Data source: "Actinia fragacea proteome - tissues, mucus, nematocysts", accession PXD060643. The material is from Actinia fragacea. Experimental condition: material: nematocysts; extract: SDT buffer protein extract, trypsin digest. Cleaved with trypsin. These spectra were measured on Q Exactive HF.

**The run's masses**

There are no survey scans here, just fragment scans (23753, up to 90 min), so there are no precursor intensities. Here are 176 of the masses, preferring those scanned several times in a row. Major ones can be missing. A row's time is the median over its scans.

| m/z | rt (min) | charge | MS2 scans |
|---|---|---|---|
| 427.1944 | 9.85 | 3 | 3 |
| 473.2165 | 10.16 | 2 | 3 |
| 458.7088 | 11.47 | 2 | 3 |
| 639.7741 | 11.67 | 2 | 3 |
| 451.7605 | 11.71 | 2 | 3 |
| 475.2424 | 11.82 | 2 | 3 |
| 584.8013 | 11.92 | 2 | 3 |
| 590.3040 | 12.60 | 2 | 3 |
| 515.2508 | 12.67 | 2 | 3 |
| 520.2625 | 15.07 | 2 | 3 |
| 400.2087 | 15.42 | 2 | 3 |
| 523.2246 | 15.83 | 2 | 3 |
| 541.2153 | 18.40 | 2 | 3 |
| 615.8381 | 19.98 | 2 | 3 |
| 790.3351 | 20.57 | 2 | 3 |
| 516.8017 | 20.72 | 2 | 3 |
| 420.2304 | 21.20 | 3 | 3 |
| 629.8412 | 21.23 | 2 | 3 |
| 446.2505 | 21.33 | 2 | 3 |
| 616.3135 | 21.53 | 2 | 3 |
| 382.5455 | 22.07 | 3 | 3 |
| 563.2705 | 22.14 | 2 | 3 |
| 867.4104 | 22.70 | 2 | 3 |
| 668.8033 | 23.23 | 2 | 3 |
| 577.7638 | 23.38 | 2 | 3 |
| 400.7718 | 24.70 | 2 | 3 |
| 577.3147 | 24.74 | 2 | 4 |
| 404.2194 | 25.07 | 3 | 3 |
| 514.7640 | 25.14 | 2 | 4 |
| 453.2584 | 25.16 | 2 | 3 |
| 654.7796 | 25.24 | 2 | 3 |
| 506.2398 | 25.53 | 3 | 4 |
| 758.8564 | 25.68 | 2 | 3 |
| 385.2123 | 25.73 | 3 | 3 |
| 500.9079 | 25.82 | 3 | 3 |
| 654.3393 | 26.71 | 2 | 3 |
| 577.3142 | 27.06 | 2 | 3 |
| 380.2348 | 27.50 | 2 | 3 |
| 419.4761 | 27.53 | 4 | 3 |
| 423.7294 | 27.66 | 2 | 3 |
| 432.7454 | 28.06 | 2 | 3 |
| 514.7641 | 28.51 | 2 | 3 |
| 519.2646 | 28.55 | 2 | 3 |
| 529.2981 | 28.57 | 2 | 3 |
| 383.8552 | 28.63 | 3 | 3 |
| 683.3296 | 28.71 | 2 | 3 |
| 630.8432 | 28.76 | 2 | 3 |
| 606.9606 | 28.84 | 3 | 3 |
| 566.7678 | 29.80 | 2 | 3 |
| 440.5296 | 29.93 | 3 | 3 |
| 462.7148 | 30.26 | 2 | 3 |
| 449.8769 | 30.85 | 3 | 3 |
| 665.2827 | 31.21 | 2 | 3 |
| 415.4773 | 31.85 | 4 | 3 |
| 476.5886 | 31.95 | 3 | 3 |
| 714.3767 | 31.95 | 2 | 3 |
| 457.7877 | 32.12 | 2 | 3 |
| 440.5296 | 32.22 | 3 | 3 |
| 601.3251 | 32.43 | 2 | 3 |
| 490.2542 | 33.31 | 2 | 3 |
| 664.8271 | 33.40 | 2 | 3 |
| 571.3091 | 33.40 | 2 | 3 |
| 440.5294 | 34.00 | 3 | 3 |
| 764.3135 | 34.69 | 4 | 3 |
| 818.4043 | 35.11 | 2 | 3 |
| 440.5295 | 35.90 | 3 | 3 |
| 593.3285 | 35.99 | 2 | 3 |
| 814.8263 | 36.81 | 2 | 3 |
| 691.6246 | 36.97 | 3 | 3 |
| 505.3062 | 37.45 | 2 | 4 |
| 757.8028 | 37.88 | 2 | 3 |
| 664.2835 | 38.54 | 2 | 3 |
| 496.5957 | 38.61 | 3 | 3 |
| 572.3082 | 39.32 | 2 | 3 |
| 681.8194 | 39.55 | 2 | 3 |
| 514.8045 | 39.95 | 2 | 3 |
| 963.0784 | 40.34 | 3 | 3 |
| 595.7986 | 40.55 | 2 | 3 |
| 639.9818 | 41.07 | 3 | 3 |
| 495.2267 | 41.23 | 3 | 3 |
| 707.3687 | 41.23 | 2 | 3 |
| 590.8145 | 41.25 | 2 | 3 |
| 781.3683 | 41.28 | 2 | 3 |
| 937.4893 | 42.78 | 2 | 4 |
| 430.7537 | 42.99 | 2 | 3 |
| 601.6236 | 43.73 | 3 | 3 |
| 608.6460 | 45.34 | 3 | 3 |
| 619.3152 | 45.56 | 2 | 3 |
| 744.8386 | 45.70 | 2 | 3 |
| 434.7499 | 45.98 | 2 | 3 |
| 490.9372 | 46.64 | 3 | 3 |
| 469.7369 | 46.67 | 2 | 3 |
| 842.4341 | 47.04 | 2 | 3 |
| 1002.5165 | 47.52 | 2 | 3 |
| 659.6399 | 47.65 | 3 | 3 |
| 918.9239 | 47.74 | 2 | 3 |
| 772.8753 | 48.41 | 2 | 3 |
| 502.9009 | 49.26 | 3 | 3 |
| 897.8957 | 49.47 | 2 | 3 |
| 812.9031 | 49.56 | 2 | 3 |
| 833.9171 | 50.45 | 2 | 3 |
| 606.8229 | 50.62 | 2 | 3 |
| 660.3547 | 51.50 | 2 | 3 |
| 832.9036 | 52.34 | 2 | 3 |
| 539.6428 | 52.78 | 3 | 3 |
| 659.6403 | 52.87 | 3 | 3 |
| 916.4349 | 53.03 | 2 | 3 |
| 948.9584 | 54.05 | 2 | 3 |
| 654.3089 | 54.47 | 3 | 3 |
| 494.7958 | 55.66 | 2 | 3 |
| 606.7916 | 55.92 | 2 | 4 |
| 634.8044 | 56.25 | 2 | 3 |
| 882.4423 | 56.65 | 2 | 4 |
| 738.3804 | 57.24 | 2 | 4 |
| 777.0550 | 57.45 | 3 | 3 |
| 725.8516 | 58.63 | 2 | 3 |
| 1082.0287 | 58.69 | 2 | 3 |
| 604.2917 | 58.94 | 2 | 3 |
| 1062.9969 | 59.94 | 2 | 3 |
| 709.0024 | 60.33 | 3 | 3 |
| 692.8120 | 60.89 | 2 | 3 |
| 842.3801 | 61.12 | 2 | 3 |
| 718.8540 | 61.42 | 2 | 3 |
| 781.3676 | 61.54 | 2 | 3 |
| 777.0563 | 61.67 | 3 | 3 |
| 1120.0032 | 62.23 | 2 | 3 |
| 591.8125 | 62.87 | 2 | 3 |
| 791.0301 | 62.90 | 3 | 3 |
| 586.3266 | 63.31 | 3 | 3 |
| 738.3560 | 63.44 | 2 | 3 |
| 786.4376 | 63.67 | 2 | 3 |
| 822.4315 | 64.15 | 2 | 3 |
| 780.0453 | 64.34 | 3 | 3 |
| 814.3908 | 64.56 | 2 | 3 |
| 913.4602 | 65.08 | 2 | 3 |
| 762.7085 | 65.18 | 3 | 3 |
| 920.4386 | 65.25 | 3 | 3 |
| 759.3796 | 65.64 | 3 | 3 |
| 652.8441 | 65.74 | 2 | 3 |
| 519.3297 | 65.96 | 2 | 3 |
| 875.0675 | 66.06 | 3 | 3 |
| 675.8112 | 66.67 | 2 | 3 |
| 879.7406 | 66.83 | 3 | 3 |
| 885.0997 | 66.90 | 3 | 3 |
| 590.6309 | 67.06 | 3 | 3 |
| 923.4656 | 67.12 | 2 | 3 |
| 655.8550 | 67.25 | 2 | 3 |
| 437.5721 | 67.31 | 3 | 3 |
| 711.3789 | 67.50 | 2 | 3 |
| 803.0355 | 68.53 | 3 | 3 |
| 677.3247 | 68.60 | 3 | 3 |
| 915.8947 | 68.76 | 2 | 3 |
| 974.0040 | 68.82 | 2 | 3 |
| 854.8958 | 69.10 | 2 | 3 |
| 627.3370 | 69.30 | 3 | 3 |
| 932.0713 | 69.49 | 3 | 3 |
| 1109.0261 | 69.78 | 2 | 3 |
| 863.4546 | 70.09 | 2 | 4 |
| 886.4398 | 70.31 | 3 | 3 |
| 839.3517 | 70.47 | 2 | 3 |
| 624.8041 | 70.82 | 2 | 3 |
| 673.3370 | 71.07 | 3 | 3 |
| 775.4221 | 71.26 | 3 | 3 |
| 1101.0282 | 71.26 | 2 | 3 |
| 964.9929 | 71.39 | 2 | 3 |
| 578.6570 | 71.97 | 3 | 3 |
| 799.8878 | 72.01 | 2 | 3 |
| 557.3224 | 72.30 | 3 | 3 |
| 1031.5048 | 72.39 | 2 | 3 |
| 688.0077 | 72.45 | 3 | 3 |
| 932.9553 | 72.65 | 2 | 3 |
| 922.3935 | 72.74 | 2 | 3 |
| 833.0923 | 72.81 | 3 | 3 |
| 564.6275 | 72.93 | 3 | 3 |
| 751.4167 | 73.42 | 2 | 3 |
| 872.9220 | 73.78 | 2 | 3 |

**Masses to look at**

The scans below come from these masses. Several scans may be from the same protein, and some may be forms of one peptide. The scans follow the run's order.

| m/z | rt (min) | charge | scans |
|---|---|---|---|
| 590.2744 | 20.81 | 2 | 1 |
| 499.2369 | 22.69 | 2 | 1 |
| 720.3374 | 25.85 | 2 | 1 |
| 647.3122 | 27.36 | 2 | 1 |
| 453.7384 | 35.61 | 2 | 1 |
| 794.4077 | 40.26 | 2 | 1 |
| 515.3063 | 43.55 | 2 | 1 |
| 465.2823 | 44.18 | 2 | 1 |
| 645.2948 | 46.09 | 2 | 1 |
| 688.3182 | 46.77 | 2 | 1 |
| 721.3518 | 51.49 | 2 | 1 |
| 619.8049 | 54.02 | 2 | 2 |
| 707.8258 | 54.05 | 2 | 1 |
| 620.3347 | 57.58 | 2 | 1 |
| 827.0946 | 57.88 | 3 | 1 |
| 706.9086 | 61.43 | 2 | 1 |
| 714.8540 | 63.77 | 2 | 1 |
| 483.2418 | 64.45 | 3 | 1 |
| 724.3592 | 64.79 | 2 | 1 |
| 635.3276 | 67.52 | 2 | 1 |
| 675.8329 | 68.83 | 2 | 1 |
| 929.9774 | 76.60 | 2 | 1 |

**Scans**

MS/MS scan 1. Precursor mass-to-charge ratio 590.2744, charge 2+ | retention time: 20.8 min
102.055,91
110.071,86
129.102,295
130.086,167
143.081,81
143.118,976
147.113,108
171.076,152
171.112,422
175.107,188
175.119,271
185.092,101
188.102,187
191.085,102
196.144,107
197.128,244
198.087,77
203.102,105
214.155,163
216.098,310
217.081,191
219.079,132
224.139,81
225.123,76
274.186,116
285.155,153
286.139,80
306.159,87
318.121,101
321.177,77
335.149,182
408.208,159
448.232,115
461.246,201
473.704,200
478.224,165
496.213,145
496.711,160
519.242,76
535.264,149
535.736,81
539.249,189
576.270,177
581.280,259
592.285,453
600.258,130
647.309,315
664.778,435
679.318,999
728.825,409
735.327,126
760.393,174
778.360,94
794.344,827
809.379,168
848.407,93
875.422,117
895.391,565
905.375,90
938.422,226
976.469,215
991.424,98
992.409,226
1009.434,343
Likeliest peptide: GLNTDSGSIC[+57.0215]R (0.99)
Source protein: Xaa-Pro dipeptidase (LOC116293104, A0A6P8HKP6, Actinia tenebrosa)
Annotated peaks:
mz,ion
143.118,a2
171.112,b2
175.119,y1
188.102,internal NT-CO
198.087,internal NT-H2O
216.098,internal NT
217.081,internal TD
285.155,b3
318.121,y2-NH3
335.149,y2
448.232,y3
496.213,y9-H2O(2+)
496.711,y9-NH3(2+)
535.264,y4
592.285,y5
679.318,y6
794.344,y7
895.391,y8
991.424,y9-H2O
992.409,y9-NH3
1009.434,y9
Another precursor seems to contribute: TTTDLADATNR [z=2] - b2 203.102, y4 461.246, y5 576.270, y6 647.309, y7 760.393, y8 875.422, y9 976.469

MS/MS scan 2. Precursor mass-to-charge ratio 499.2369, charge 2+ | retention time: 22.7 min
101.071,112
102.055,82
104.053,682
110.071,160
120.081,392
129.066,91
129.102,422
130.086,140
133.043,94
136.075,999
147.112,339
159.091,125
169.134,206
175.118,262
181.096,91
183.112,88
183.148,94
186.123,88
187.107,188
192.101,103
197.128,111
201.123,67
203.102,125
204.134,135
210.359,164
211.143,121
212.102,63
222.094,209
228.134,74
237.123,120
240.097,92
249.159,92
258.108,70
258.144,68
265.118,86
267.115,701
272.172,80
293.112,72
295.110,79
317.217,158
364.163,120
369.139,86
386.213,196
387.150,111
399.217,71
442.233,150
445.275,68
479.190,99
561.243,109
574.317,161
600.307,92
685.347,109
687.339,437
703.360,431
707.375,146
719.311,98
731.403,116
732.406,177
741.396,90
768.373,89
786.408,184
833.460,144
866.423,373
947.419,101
Likeliest peptide: MYEEQLGK (0.99)
Source protein: Spermine synthase-like (LOC116303166, A0A6P8INA0, Actinia tenebrosa)
Annotated peaks:
mz,ion
101.071,immonium Q
102.055,immonium E
104.053,immonium M
129.102,y1-H2O
130.086,y1-NH3
136.075,immonium Y
147.112,y1
186.123,y2-H2O
187.107,y2-NH3
204.134,y2
240.097,internal EQ-H2O
258.108,internal EQ
265.118,internal YE-CO
267.115,a2
293.112,internal YE
295.110,b2
317.217,y3
369.139,internal EEQ-H2O
387.150,internal EEQ
445.275,y4
574.317,y5
685.347,y6-H2O
703.360,y6
866.423,y7

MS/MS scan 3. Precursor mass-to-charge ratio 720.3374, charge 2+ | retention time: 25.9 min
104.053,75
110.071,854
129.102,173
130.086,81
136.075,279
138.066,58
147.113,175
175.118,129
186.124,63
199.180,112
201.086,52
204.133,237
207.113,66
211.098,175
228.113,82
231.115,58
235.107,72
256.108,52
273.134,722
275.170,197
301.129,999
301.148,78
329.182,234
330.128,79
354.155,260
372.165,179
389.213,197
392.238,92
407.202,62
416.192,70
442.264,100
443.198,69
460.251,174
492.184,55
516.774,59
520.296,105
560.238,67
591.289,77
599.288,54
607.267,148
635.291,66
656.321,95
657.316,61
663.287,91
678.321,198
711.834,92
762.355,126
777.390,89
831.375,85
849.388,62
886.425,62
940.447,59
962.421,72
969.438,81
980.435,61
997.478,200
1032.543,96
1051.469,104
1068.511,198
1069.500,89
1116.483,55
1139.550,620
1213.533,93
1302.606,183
Likeliest peptide: HYAAGYVSMANAGK (0.99)
Source protein: Peptidyl-prolyl cis-trans isomerase (LOC116286995, A0A6P8H1B5, Actinia tenebrosa)
Annotated peaks:
mz,ion
104.053,immonium M
110.071,immonium H
129.102,y1-H2O
130.086,y1-NH3
136.075,immonium Y
147.113,y1
186.124,y2-H2O
204.133,y2
207.113,internal YA-CO
235.107,internal YA
273.134,a2
275.170,y3
301.129,b2
354.155,b3-H2O
372.165,b3
389.213,y4
416.192,b8-H2O(2+)
443.198,b4
460.251,y5
591.289,y6
635.291,a6
663.287,b6
678.321,y7
762.355,b7
777.390,y8
831.375,b8-H2O
849.388,b8
940.447,y9
962.421,b9-H2O
980.435,b9
997.478,y10
1051.469,b10
1068.511,y11
1139.550,y12
1302.606,y13

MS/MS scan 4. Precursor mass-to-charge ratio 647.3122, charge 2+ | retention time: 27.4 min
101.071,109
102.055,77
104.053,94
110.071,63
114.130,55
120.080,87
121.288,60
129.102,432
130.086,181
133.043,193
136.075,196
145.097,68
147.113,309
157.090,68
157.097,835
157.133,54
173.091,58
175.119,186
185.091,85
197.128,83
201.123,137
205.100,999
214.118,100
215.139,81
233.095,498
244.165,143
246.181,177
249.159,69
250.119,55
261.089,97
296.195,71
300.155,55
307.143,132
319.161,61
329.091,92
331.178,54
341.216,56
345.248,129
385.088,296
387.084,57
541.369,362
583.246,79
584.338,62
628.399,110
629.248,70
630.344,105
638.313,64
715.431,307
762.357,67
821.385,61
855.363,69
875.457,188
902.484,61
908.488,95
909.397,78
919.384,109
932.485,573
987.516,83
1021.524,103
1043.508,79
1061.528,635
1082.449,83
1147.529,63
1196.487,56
Likeliest peptide: TMEGC[+57.0215]SSPVVVK (0.99)
Source protein: CUGBP Elav-like family member 2 (LOC116294135, A0A6P8HR17, Actinia tenebrosa)
Annotated peaks:
mz,ion
102.055,immonium E
104.053,immonium M
129.102,y1-H2O
130.086,y1-NH3
133.043,immonium C(cam)
147.113,y1
157.097,internal SP-CO
185.091,internal SP
197.128,internal PV
205.100,a2
233.095,b2
246.181,y2
261.089,internal ME
296.195,internal PVV
345.248,y3
541.369,y5
628.399,y6
715.431,y7
875.457,y8
932.485,y9
1043.508,y10-H2O
1061.528,y10

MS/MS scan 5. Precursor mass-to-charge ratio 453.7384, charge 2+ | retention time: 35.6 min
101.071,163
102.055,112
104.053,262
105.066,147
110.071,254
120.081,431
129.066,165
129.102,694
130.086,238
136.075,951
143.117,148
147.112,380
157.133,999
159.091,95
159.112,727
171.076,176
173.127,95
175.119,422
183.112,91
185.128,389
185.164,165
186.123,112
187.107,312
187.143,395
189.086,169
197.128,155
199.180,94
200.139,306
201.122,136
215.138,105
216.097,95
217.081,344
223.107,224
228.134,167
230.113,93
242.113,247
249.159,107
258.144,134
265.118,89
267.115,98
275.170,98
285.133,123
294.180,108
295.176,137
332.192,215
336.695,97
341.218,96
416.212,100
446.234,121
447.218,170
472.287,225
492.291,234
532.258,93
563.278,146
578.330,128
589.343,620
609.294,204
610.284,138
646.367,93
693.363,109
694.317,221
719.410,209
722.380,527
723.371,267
Likeliest peptide: TDTPFLGR (0.95)
Source protein: Sarcosine dehydrogenase, mitochondrial-like (LOC116292581, A0A6P8HIV7, Actinia tenebrosa)
Annotated peaks:
mz,ion
120.081,immonium F
175.119,y1
189.086,a2
217.081,b2
295.176,y5(2+)
336.695,y6-H2O(2+)
492.291,y4
589.343,y5

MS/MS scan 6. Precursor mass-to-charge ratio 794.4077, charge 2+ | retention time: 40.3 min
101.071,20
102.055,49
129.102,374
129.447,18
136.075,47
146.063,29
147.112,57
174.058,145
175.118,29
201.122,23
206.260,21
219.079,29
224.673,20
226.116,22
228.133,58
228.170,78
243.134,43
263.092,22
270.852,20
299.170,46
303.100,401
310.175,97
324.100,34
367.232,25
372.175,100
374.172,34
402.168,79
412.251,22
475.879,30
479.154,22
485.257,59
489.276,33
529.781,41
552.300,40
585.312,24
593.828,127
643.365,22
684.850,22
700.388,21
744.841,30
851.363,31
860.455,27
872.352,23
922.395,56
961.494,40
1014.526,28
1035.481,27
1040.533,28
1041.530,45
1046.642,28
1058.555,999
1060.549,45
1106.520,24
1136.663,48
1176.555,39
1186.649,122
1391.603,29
Likeliest peptide: [+42.0106]-MEVKPTTNGVGVTGR (0.90)
Source protein: CUGBP Elav-like family member 2 (LOC116294135, A0A6P8HR17, Actinia tenebrosa)
Annotated peaks:
mz,ion
102.055,immonium E
146.063,a1
174.058,b1
175.118,y1
201.122,internal VT
228.170,internal VK
303.100,b2
374.172,a3
402.168,b3
489.276,y5
529.781,y11(2+)
585.312,y12-NH3(2+)
593.828,y12(2+)
643.365,y13(2+)
860.455,y9
961.494,y10
1041.530,y11-NH3
1058.555,y11
1186.649,y12

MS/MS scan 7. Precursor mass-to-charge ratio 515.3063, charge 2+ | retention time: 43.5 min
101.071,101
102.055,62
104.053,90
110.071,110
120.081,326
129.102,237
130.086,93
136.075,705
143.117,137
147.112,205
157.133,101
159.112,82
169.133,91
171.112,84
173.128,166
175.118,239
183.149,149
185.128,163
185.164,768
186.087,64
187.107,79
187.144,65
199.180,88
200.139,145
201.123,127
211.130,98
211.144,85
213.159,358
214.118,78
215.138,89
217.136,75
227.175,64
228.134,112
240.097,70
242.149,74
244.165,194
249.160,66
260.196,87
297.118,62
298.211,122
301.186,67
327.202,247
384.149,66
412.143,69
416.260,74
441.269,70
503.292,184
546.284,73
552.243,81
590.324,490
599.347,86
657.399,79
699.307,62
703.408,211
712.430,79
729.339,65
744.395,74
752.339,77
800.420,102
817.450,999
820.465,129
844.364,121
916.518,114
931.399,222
Likeliest peptide: IVNLSSIAGR (0.99)
Source protein: Retinol dehydrogenase 7-like (LOC116301075, A0A6P8IGT0, Actinia tenebrosa)
Annotated peaks:
mz,ion
175.118,y1
185.164,a2
213.159,b2
242.149,internal IAG
327.202,b3
416.260,y4
503.292,y5
590.324,y6
703.408,y7
800.420,y8-NH3
817.450,y8
916.518,y9

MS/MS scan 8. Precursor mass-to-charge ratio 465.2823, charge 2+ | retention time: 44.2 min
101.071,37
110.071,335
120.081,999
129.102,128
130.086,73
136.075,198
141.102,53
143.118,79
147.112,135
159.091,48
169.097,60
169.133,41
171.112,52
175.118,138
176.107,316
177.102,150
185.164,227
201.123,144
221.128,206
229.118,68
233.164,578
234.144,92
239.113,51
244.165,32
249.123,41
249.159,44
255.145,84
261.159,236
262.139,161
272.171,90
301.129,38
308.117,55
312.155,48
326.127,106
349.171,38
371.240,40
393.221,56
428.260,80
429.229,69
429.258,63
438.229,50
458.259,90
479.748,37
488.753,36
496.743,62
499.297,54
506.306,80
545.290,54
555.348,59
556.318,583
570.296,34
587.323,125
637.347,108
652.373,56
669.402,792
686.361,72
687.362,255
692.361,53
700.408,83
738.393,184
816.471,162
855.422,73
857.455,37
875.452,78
Likeliest peptide: LFIGQVPR (0.99)
Source protein: CUGBP Elav-like family member 2 (LOC116294135, A0A6P8HR17, Actinia tenebrosa)
Annotated peaks:
mz,ion
101.071,immonium Q
120.081,immonium F
143.118,internal IG-CO
171.112,internal IG
175.118,y1
233.164,a2
255.145,y2-NH3
261.159,b2
272.171,y2
371.240,y3
499.297,y4
556.318,y5
652.373,y6-NH3
669.402,y6
816.471,y7
Another precursor seems to contribute: FTPATHTMLAFR [z=3] - b2 249.123, y3 393.221, y4 506.306, y5 637.347, y6 738.393, y7 875.452

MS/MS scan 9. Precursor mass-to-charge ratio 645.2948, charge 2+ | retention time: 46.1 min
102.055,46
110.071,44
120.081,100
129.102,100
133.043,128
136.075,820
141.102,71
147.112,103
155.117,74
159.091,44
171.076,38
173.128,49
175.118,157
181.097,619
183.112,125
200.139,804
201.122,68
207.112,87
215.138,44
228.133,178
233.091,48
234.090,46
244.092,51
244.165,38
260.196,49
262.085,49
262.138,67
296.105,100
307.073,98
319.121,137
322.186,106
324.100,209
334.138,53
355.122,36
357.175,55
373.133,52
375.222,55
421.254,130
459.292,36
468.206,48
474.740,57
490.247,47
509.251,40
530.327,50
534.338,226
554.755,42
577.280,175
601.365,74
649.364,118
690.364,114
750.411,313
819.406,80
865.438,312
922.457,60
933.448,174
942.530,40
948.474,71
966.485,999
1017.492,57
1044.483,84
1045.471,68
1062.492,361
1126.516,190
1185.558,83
Likeliest peptide: no reliable match

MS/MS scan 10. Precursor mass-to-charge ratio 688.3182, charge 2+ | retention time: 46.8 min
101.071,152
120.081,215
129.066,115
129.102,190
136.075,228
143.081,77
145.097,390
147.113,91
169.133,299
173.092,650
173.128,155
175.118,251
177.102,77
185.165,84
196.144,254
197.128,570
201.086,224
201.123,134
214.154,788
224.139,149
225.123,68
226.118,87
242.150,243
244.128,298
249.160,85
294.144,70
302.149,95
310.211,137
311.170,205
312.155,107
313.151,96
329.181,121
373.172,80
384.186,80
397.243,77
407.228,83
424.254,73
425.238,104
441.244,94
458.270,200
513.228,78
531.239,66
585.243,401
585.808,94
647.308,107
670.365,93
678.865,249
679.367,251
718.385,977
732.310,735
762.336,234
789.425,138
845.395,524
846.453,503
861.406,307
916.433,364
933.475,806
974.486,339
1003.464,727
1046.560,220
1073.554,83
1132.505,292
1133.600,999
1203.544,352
Likeliest peptide: TAAESALFSC[+57.0215]YR (0.99)
Source protein: Protein GDAP2 homolog (LOC116305320, A0A6P8IVP9, Actinia tenebrosa)
Annotated peaks:
mz,ion
120.081,immonium F
136.075,immonium Y
145.097,a2
173.092,b2
175.118,y1
226.118,b3-H2O
244.128,b3
373.172,b4
513.228,b6-H2O
531.239,b6
585.243,y4
732.310,y5
845.395,y6
916.433,y7
1003.464,y8
1132.505,y9
1203.544,y10

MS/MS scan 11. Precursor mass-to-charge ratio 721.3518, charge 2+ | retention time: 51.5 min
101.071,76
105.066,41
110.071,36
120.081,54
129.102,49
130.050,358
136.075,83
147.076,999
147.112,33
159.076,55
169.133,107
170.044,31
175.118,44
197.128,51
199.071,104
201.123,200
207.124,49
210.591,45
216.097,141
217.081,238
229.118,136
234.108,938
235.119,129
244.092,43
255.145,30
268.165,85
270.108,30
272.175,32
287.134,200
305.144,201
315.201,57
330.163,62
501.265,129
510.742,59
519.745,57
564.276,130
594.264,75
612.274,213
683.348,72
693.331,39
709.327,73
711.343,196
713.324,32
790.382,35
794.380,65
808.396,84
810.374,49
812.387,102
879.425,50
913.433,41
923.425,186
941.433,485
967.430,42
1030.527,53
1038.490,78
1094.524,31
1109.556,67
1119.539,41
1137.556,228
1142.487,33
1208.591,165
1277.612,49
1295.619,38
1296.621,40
Likeliest peptide: DLTPHFTEPVASQ (0.99)
Source protein: Xaa-Pro dipeptidase (LOC116293104, A0A6P8HKP6, Actinia tenebrosa)
Annotated peaks:
mz,ion
101.071,immonium Q
110.071,immonium H
120.081,immonium F
130.050,y1-NH3
147.076,y1
159.076,internal AS
169.133,internal PV-CO
197.128,internal PV
201.123,a2
207.124,internal PH-CO
216.097,y2-H2O
217.081,y2-NH3
229.118,b2
234.108,y2
235.119,internal PH
268.165,internal PVA
287.134,y3-H2O
305.144,y3
330.163,b3
501.265,y5
510.742,b9-H2O(2+)
519.745,b9(2+)
564.276,b5
612.274,internal PHFTE
683.348,a6
693.331,b6-H2O
709.327,internal PHFTEP
711.343,b6
794.380,b7-H2O
812.387,b7
913.433,a8
923.425,b8-H2O
941.433,b8
1038.490,b9
1094.524,y10-H2O
1109.556,a10
1119.539,b10-H2O
1137.556,b10
1208.591,b11
1277.612,b12-H2O
1295.619,b12
1296.621,b12 iso1

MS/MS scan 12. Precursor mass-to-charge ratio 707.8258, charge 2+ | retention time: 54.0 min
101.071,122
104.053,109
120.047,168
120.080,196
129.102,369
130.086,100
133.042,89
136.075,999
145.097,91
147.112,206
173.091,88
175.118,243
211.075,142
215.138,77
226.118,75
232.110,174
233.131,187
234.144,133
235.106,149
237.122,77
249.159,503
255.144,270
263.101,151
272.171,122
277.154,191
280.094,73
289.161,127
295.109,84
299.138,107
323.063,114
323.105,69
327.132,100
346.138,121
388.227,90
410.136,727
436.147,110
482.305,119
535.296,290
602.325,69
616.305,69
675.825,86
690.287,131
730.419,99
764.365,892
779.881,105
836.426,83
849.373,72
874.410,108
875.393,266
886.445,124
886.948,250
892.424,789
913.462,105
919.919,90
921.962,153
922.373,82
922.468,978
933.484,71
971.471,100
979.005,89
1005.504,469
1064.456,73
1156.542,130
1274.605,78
Likeliest peptide: DFM[+15.9949]IQGGDFVNR (0.99)
Source protein: Peptidyl-prolyl cis-trans isomerase (LOC116286995, A0A6P8H1B5, Actinia tenebrosa)
Annotated peaks:
mz,ion
101.071,immonium Q
104.053,immonium M
120.080,immonium F
175.118,y1
235.106,a2
263.101,b2
289.161,y2
346.138,b3-CH4SO
388.227,y3
410.136,b3
535.296,y4
675.825,precursor-CH4SO(2+)
690.287,b6-H2O
764.365,y7
874.410,y8-H2O
875.393,y8-NH3
892.424,y8
1005.504,y9

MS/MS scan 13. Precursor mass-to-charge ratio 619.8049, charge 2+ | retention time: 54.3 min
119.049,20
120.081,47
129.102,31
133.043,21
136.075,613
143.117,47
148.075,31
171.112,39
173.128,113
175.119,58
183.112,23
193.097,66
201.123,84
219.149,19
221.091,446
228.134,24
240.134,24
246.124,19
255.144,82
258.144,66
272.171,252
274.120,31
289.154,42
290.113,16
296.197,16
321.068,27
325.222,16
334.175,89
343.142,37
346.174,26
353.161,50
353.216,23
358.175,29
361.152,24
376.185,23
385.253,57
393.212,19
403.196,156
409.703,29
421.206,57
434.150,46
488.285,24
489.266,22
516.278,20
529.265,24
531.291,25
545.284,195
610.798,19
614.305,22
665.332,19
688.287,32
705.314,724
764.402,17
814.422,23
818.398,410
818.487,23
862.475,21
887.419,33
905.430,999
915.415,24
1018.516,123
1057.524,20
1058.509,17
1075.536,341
Likeliest peptide: YGLSLMPGGSEK (0.75); or anything else (0.25)
Annotated peaks:
mz,ion
129.102,y1-H2O
136.075,immonium Y
143.117,internal GL-CO
171.112,internal GL
173.128,internal LS-CO
183.112,internal LS-H2O
193.097,a2
201.123,internal LS
221.091,b2
258.144,y2-H2O
334.175,b3
343.142,internal MPGG
353.161,y7(2+)
393.212,a4
403.196,b4-H2O
409.703,y8(2+)
421.206,b4
516.278,b5-H2O
529.265,y11-H2O(2+)
610.798,precursor-H2O(2+)
665.332,b6
688.287,y7-NH3
705.314,y7
818.398,y8
887.419,y9-H2O
905.430,y9
1018.516,y10
1057.524,y11-H2O
1058.509,y11-NH3
1075.536,y11

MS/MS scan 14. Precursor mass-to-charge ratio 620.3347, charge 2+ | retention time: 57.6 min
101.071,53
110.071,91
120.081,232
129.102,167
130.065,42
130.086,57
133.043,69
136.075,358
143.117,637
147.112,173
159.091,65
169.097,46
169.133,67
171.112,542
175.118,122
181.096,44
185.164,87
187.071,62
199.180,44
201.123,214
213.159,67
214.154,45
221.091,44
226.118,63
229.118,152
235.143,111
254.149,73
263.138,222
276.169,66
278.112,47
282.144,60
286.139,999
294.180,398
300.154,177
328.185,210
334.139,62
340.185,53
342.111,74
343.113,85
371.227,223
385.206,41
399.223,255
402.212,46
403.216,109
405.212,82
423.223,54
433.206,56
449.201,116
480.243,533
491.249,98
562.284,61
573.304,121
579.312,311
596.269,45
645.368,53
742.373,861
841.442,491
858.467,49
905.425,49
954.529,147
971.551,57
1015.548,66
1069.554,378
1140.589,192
Likeliest peptide: VADLVYVGEFK (0.99)
Source protein: Transmembrane protein 43-like (LOC116301455, A0A6P8IIM9, Actinia tenebrosa)
Annotated peaks:
mz,ion
120.081,immonium F
129.102,y1-H2O
130.086,y1-NH3
136.075,immonium Y
143.117,a2
147.112,y1
171.112,b2
185.164,internal LV-CO
187.071,internal AD
201.123,internal DL-CO
213.159,internal LV
229.118,internal DL
235.143,internal VY-CO
263.138,internal VY
276.169,y2-H2O
286.139,b3
294.180,y2
300.154,internal ADL
328.185,internal DLV
334.139,internal GEF
371.227,a4
399.223,b4
405.212,y3-H2O
423.223,y3
433.206,internal VGEF
449.201,internal YVGE
480.243,y4
491.249,internal DLVY
562.284,y5-NH3
579.312,y5
742.373,y6
841.442,y7
954.529,y8
1069.554,y9
1140.589,y10

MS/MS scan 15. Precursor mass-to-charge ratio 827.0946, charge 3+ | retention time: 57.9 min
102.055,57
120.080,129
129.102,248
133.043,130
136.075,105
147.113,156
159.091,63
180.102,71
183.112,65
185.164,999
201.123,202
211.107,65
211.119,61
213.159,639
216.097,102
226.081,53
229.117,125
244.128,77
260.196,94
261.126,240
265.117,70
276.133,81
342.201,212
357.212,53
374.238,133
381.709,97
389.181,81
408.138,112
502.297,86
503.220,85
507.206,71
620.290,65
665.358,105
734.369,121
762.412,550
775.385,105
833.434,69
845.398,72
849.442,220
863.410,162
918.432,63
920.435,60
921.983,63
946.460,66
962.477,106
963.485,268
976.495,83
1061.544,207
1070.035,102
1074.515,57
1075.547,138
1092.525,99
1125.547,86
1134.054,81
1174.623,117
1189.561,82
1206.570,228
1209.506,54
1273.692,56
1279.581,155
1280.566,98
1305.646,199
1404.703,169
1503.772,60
Likeliest peptide: LVEYDIDKVVVNENSPYQNIK (0.99)
Source protein: Spermine synthase-like (LOC116303166, A0A6P8INA0, Actinia tenebrosa)
Annotated peaks:
mz,ion
102.055,immonium E
129.102,y1-H2O
136.075,immonium Y
147.113,y1
185.164,a2
201.123,internal VE-CO
211.107,internal VE-H2O
213.159,b2
229.117,internal VE
244.128,internal DK
260.196,y2
342.201,b3
357.212,y3-NH3
374.238,y3
381.709,y6(2+)
389.181,internal PYQ
408.138,internal EYD
502.297,y4
503.220,internal PYQN
507.206,internal VEYD
620.290,b5
665.358,y5
762.412,y6
849.442,y7
921.983,y16-NH3(2+)
946.460,y8-NH3
963.485,y8
976.495,b8
1074.515,y9-H2O
1092.525,y9
1125.547,y19-NH3(2+)
1134.054,y19(2+)
1174.623,b10
1206.570,y10
1273.692,b11
1305.646,y11
1404.703,y12
1503.772,y13

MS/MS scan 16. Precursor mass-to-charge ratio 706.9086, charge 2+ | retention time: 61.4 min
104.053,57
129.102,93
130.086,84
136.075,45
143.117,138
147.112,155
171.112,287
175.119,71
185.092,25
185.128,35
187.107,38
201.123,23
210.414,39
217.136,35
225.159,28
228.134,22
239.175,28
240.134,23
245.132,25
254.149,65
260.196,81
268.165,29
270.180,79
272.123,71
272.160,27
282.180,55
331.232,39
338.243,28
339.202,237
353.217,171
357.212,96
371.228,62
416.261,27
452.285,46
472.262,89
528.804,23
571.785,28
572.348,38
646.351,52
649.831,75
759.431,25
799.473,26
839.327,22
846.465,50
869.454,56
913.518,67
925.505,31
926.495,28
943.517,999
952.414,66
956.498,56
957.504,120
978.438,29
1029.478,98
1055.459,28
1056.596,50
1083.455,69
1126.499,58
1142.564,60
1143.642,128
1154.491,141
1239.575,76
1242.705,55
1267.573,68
Likeliest peptide: AVVSLPSITEIQR (0.99)
Source protein: Transmembrane protein 43-like (LOC116301455, A0A6P8IIM9, Actinia tenebrosa)
Annotated peaks:
mz,ion
143.117,a2
171.112,b2
175.119,y1
185.092,internal PS
187.107,internal VS
201.123,internal SL
270.180,b3
339.202,b4-H2O
357.212,b4
416.261,y3
452.285,b5-H2O
472.262,y8(2+)
528.804,y9(2+)
646.351,y5
759.431,y6
846.465,y7
925.505,y8-H2O
926.495,y8-NH3
943.517,y8
1056.596,y9
1143.642,y10
1242.705,y11

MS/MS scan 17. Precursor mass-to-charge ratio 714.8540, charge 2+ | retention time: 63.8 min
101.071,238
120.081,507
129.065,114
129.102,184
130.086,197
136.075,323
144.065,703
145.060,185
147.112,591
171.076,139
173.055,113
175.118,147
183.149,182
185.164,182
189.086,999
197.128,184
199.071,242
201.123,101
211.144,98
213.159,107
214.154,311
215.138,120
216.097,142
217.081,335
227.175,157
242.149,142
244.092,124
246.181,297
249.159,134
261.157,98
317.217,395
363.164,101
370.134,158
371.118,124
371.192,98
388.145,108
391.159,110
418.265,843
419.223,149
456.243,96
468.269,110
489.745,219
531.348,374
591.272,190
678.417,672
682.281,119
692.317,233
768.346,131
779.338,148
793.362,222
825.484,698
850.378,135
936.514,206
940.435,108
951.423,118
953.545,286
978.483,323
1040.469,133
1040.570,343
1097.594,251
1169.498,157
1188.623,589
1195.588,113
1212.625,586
Likeliest peptide: DTN[+0.9840]GSQFFITAVK (0.98)
Source protein: Peptidyl-prolyl cis-trans isomerase (LOC116286995, A0A6P8H1B5, Actinia tenebrosa)
Annotated peaks:
mz,ion
101.071,immonium Q
120.081,immonium F
129.102,y1-H2O
130.086,y1-NH3
145.060,internal GS
147.112,y1
173.055,internal N[+0.9840]G
189.086,a2
197.128,internal IT-H2O
199.071,b2-H2O
215.138,internal IT
216.097,internal SQ
217.081,b2
246.181,y2
261.157,internal FI
317.217,y3
363.164,internal SQF
371.118,b4-H2O
388.145,internal N[+0.9840]GSQ
418.265,y4
468.269,y8-H2O(2+)
531.348,y5
678.417,y6
825.484,y7
936.514,y8-NH3
953.545,y8
1040.570,y9
1097.594,y10
1195.588,y11-NH3
1212.625,y11

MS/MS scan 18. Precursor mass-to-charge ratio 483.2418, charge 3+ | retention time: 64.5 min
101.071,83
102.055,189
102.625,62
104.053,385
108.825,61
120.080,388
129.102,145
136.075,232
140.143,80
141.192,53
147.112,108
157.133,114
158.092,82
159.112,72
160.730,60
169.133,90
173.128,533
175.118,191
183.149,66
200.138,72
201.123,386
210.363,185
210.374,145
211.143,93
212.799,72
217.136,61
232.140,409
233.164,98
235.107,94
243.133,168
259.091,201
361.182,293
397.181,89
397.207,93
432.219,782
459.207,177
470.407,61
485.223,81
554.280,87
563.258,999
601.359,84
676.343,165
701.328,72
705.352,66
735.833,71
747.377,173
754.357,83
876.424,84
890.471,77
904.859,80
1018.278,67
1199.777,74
Likeliest peptide: TVEEIEALMAEGR (0.99)
Source protein: Xaa-Pro dipeptidase (LOC116293104, A0A6P8HKP6, Actinia tenebrosa)
Annotated peaks:
mz,ion
102.055,immonium E
104.053,immonium M
158.092,y1-NH3
173.128,a2
175.118,y1
201.123,b2
232.140,y2
243.133,internal EI
259.091,internal EE
361.182,y3
432.219,y4
459.207,b4
554.280,b5-H2O
563.258,y5
676.343,y6
701.328,b6
747.377,y7
754.357,b7-H2O
876.424,y8

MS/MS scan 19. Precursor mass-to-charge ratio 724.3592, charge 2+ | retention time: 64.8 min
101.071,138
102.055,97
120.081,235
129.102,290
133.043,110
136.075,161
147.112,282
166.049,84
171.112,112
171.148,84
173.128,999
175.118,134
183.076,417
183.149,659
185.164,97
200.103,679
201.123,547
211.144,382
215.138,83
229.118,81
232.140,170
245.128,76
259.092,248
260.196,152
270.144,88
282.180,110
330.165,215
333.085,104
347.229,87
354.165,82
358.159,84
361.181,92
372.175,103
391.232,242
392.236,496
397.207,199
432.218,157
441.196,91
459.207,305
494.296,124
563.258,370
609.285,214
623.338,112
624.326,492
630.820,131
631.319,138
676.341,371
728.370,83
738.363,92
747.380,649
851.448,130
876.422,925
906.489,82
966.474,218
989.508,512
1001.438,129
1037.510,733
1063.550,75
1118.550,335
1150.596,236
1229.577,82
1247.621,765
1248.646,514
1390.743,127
Same neutral mass as scan 18, at another charge and at about the same time. The peaks in common include that scan's y1, y2, y3, y4, y5, y6, y7 and y8.
Likeliest peptide: TVEEIEALMAEGR (0.99)
Source protein: Xaa-Pro dipeptidase (LOC116293104, A0A6P8HKP6, Actinia tenebrosa)
Annotated peaks:
mz,ion
102.055,immonium E
173.128,a2
175.118,y1
201.123,b2
232.140,y2
330.165,b3
354.165,internal EEI-H2O
358.159,internal VEE
361.181,y3
372.175,internal EEI
432.218,y4
441.196,b4-H2O
459.207,b4
563.258,y5
676.341,y6
747.380,y7
876.422,y8
989.508,y9
1118.550,y10
1229.577,y11-H2O

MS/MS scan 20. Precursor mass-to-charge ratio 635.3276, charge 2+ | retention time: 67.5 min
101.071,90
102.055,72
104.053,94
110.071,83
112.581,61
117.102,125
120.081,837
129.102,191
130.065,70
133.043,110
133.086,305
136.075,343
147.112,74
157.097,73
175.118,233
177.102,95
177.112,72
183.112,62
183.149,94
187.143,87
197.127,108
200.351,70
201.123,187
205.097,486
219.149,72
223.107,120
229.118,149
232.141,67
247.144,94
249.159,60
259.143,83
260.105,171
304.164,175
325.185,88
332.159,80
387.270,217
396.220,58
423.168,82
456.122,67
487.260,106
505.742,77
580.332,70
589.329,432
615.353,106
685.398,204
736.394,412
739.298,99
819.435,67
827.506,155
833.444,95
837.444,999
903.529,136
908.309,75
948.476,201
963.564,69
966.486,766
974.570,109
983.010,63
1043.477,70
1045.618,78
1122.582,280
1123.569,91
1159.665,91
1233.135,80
Likeliest peptide: FGVETFSDVLR (0.99)
Source protein: Retinol dehydrogenase 7-like (LOC116301075, A0A6P8IGT0, Actinia tenebrosa)
Annotated peaks:
mz,ion
102.055,immonium E
120.081,immonium F
129.102,internal GV-CO
157.097,internal GV
175.118,y1
177.102,a2
201.123,internal VE-CO
205.097,b2
229.118,internal VE
304.164,b3
387.270,y3
589.329,y5
736.394,y6
819.435,y7-H2O
837.444,y7
948.476,y8-H2O
966.486,y8
1122.582,y10

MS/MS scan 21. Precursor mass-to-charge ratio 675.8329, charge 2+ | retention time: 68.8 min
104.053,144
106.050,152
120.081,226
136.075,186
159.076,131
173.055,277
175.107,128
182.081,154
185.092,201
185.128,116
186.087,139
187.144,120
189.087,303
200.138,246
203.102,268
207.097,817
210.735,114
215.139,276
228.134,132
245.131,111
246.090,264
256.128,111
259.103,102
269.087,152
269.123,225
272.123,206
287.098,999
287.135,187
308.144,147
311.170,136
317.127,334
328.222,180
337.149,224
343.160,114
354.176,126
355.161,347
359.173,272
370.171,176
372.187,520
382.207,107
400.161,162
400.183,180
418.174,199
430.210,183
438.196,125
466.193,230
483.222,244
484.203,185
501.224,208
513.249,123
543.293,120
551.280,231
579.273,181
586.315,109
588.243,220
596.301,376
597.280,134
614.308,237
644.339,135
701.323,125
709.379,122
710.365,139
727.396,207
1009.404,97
Likeliest peptide: GDNITLLMNATTS (0.99)
Source protein: Small nuclear ribonucleoprotein E (LOC116294149, A0A6P8HR34, Actinia tenebrosa)
Annotated peaks:
mz,ion
104.053,immonium M
106.050,y1
173.055,b2
189.087,y2-H2O
207.097,y2
259.103,a3
269.087,b3-H2O
269.123,internal NAT-H2O
287.098,b3
287.135,internal NAT
308.144,y3
317.127,internal MNA
328.222,internal ITL
343.160,internal DNI
359.173,internal LMN
372.187,a4
400.183,b4
418.174,internal MNAT
430.210,internal LMNA
483.222,b5-H2O
484.203,b5-NH3
501.224,b5
586.315,a6
596.301,b6-H2O
597.280,b6-NH3
614.308,b6
709.379,b7-H2O
710.365,b7-NH3
727.396,b7

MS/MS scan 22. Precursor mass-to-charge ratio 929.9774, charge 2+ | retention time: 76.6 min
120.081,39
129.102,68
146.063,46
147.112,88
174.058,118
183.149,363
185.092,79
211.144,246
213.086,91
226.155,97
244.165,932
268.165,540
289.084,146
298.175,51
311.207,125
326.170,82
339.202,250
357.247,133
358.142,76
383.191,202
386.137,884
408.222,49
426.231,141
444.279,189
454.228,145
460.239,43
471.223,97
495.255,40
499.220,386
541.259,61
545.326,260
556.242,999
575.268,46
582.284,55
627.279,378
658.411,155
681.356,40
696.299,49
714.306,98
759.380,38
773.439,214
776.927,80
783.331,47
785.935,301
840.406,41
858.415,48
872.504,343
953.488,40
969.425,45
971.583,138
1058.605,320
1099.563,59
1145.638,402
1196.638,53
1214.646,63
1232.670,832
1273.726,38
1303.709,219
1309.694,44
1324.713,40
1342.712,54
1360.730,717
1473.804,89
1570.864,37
Likeliest peptide: [+42.0106]-MDPLGASSSVVDITSLPK (0.99)
Source protein: Protein GDAP2 homolog (LOC116305320, A0A6P8IVP9, Actinia tenebrosa)
Annotated peaks:
mz,ion
129.102,y1-H2O
146.063,a1
147.112,y1
174.058,b1
183.149,internal PL-CO
185.092,internal DP-CO
211.144,internal PL
213.086,internal DP
226.155,y2-H2O
244.165,y2
268.165,internal PLG
289.084,b2
298.175,internal SLP
326.170,internal DPL
339.202,internal PLGA
357.247,y3
358.142,a3
383.191,internal DPLG
386.137,b3
426.231,internal PLGAS
444.279,y4
471.223,a4
499.220,b4
545.326,y5
556.242,b5
627.279,b6
658.411,y6
696.299,b7-H2O
714.306,b7
773.439,y7
776.927,y16-H2O(2+)
783.331,b8-H2O
785.935,y16(2+)
872.504,y8
969.425,b10-H2O
1058.605,y10
1145.638,y11
1232.670,y12
1303.709,y13
1342.712,y14-H2O
1360.730,y14
1473.804,y15
1570.864,y16

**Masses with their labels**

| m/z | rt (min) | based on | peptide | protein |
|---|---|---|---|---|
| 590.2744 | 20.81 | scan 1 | GLNTDSGSIC[+57.0215]R | Xaa-Pro dipeptidase (A0A6P8HKP6) |
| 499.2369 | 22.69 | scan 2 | MYEEQLGK | Spermine synthase-like (A0A6P8INA0) |
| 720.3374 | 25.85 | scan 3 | HYAAGYVSMANAGK | Peptidyl-prolyl cis-trans isomerase (A0A6P8H1B5) |
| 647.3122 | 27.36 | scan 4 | TMEGC[+57.0215]SSPVVVK | CUGBP Elav-like family member 2 (A0A6P8HR17) |
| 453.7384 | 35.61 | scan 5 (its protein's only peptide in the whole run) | TDTPFLGR | Sarcosine dehydrogenase, mitochondrial-like (A0A6P8HIV7) (rests on one peptide) |
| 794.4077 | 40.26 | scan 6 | [+42.0106]-MEVKPTTNGVGVTGR | CUGBP Elav-like family member 2 (A0A6P8HR17) |
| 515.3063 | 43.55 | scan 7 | IVNLSSIAGR | Retinol dehydrogenase 7-like (A0A6P8IGT0) |
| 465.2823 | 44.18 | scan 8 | LFIGQVPR | CUGBP Elav-like family member 2 (A0A6P8HR17) |
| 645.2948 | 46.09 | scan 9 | unknown | - |
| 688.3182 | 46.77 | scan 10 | TAAESALFSC[+57.0215]YR | Protein GDAP2 homolog (A0A6P8IVP9) |
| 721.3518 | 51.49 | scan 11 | DLTPHFTEPVASQ | Xaa-Pro dipeptidase (A0A6P8HKP6) |
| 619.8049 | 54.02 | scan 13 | YGLSLMPGGSEK (uncertain) | - |
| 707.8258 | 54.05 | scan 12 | DFM[+15.9949]IQGGDFVNR | Peptidyl-prolyl cis-trans isomerase (A0A6P8H1B5) |
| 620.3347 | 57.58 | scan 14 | VADLVYVGEFK | Transmembrane protein 43-like (A0A6P8IIM9) |
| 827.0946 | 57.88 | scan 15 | LVEYDIDKVVVNENSPYQNIK | Spermine synthase-like (A0A6P8INA0) |
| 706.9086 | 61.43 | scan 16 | AVVSLPSITEIQR | Transmembrane protein 43-like (A0A6P8IIM9) |
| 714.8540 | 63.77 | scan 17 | DTN[+0.9840]GSQFFITAVK | Peptidyl-prolyl cis-trans isomerase (A0A6P8H1B5) |
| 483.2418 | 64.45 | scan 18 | TVEEIEALMAEGR | Xaa-Pro dipeptidase (A0A6P8HKP6) |
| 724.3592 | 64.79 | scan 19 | TVEEIEALMAEGR | Xaa-Pro dipeptidase (A0A6P8HKP6) |
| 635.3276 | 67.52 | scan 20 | FGVETFSDVLR | Retinol dehydrogenase 7-like (A0A6P8IGT0) |
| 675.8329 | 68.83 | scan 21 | GDNITLLMNATTS | Small nuclear ribonucleoprotein E (A0A6P8HR34) |
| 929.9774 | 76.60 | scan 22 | [+42.0106]-MDPLGASSSVVDITSLPK | Protein GDAP2 homolog (A0A6P8IVP9) |

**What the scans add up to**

- Scans 1, 11, 18 and 19: 3 peptides of Xaa-Pro dipeptidase (LOC116293104, A0A6P8HKP6, Actinia tenebrosa). These scans cover residues 148-158 and 470-495 of its 495 residues.
- Scans 2 and 15: 2 peptides of Spermine synthase-like (LOC116303166, A0A6P8INA0, Actinia tenebrosa). These scans cover residues 132-152 and 327-334 of its 366 residues.
- Scans 3, 12 and 17: 3 peptides of Peptidyl-prolyl cis-trans isomerase (LOC116286995, A0A6P8H1B5, Actinia tenebrosa). These scans cover residues 105-116 and 138-164 of its 221 residues.
- Scans 4, 6 and 8: 3 peptides of CUGBP Elav-like family member 2 (LOC116294135, A0A6P8HR17, Actinia tenebrosa). These scans cover residues 1-15, 22-29 and 173-184 of its 467 residues.
- Scans 7 and 20: 2 peptides of Retinol dehydrogenase 7-like (LOC116301075, A0A6P8IGT0, Actinia tenebrosa). These scans cover residues 169-178 and 192-202 of its 329 residues.
- Scans 10 and 22: 2 peptides of Protein GDAP2 homolog (LOC116305320, A0A6P8IVP9, Actinia tenebrosa). These scans cover residues 1-18 and 137-148 of its 501 residues.
- Scans 14 and 16: 2 peptides of Transmembrane protein 43-like (LOC116301455, A0A6P8IIM9, Actinia tenebrosa). These scans cover residues 77-89 and 188-198 of its 411 residues.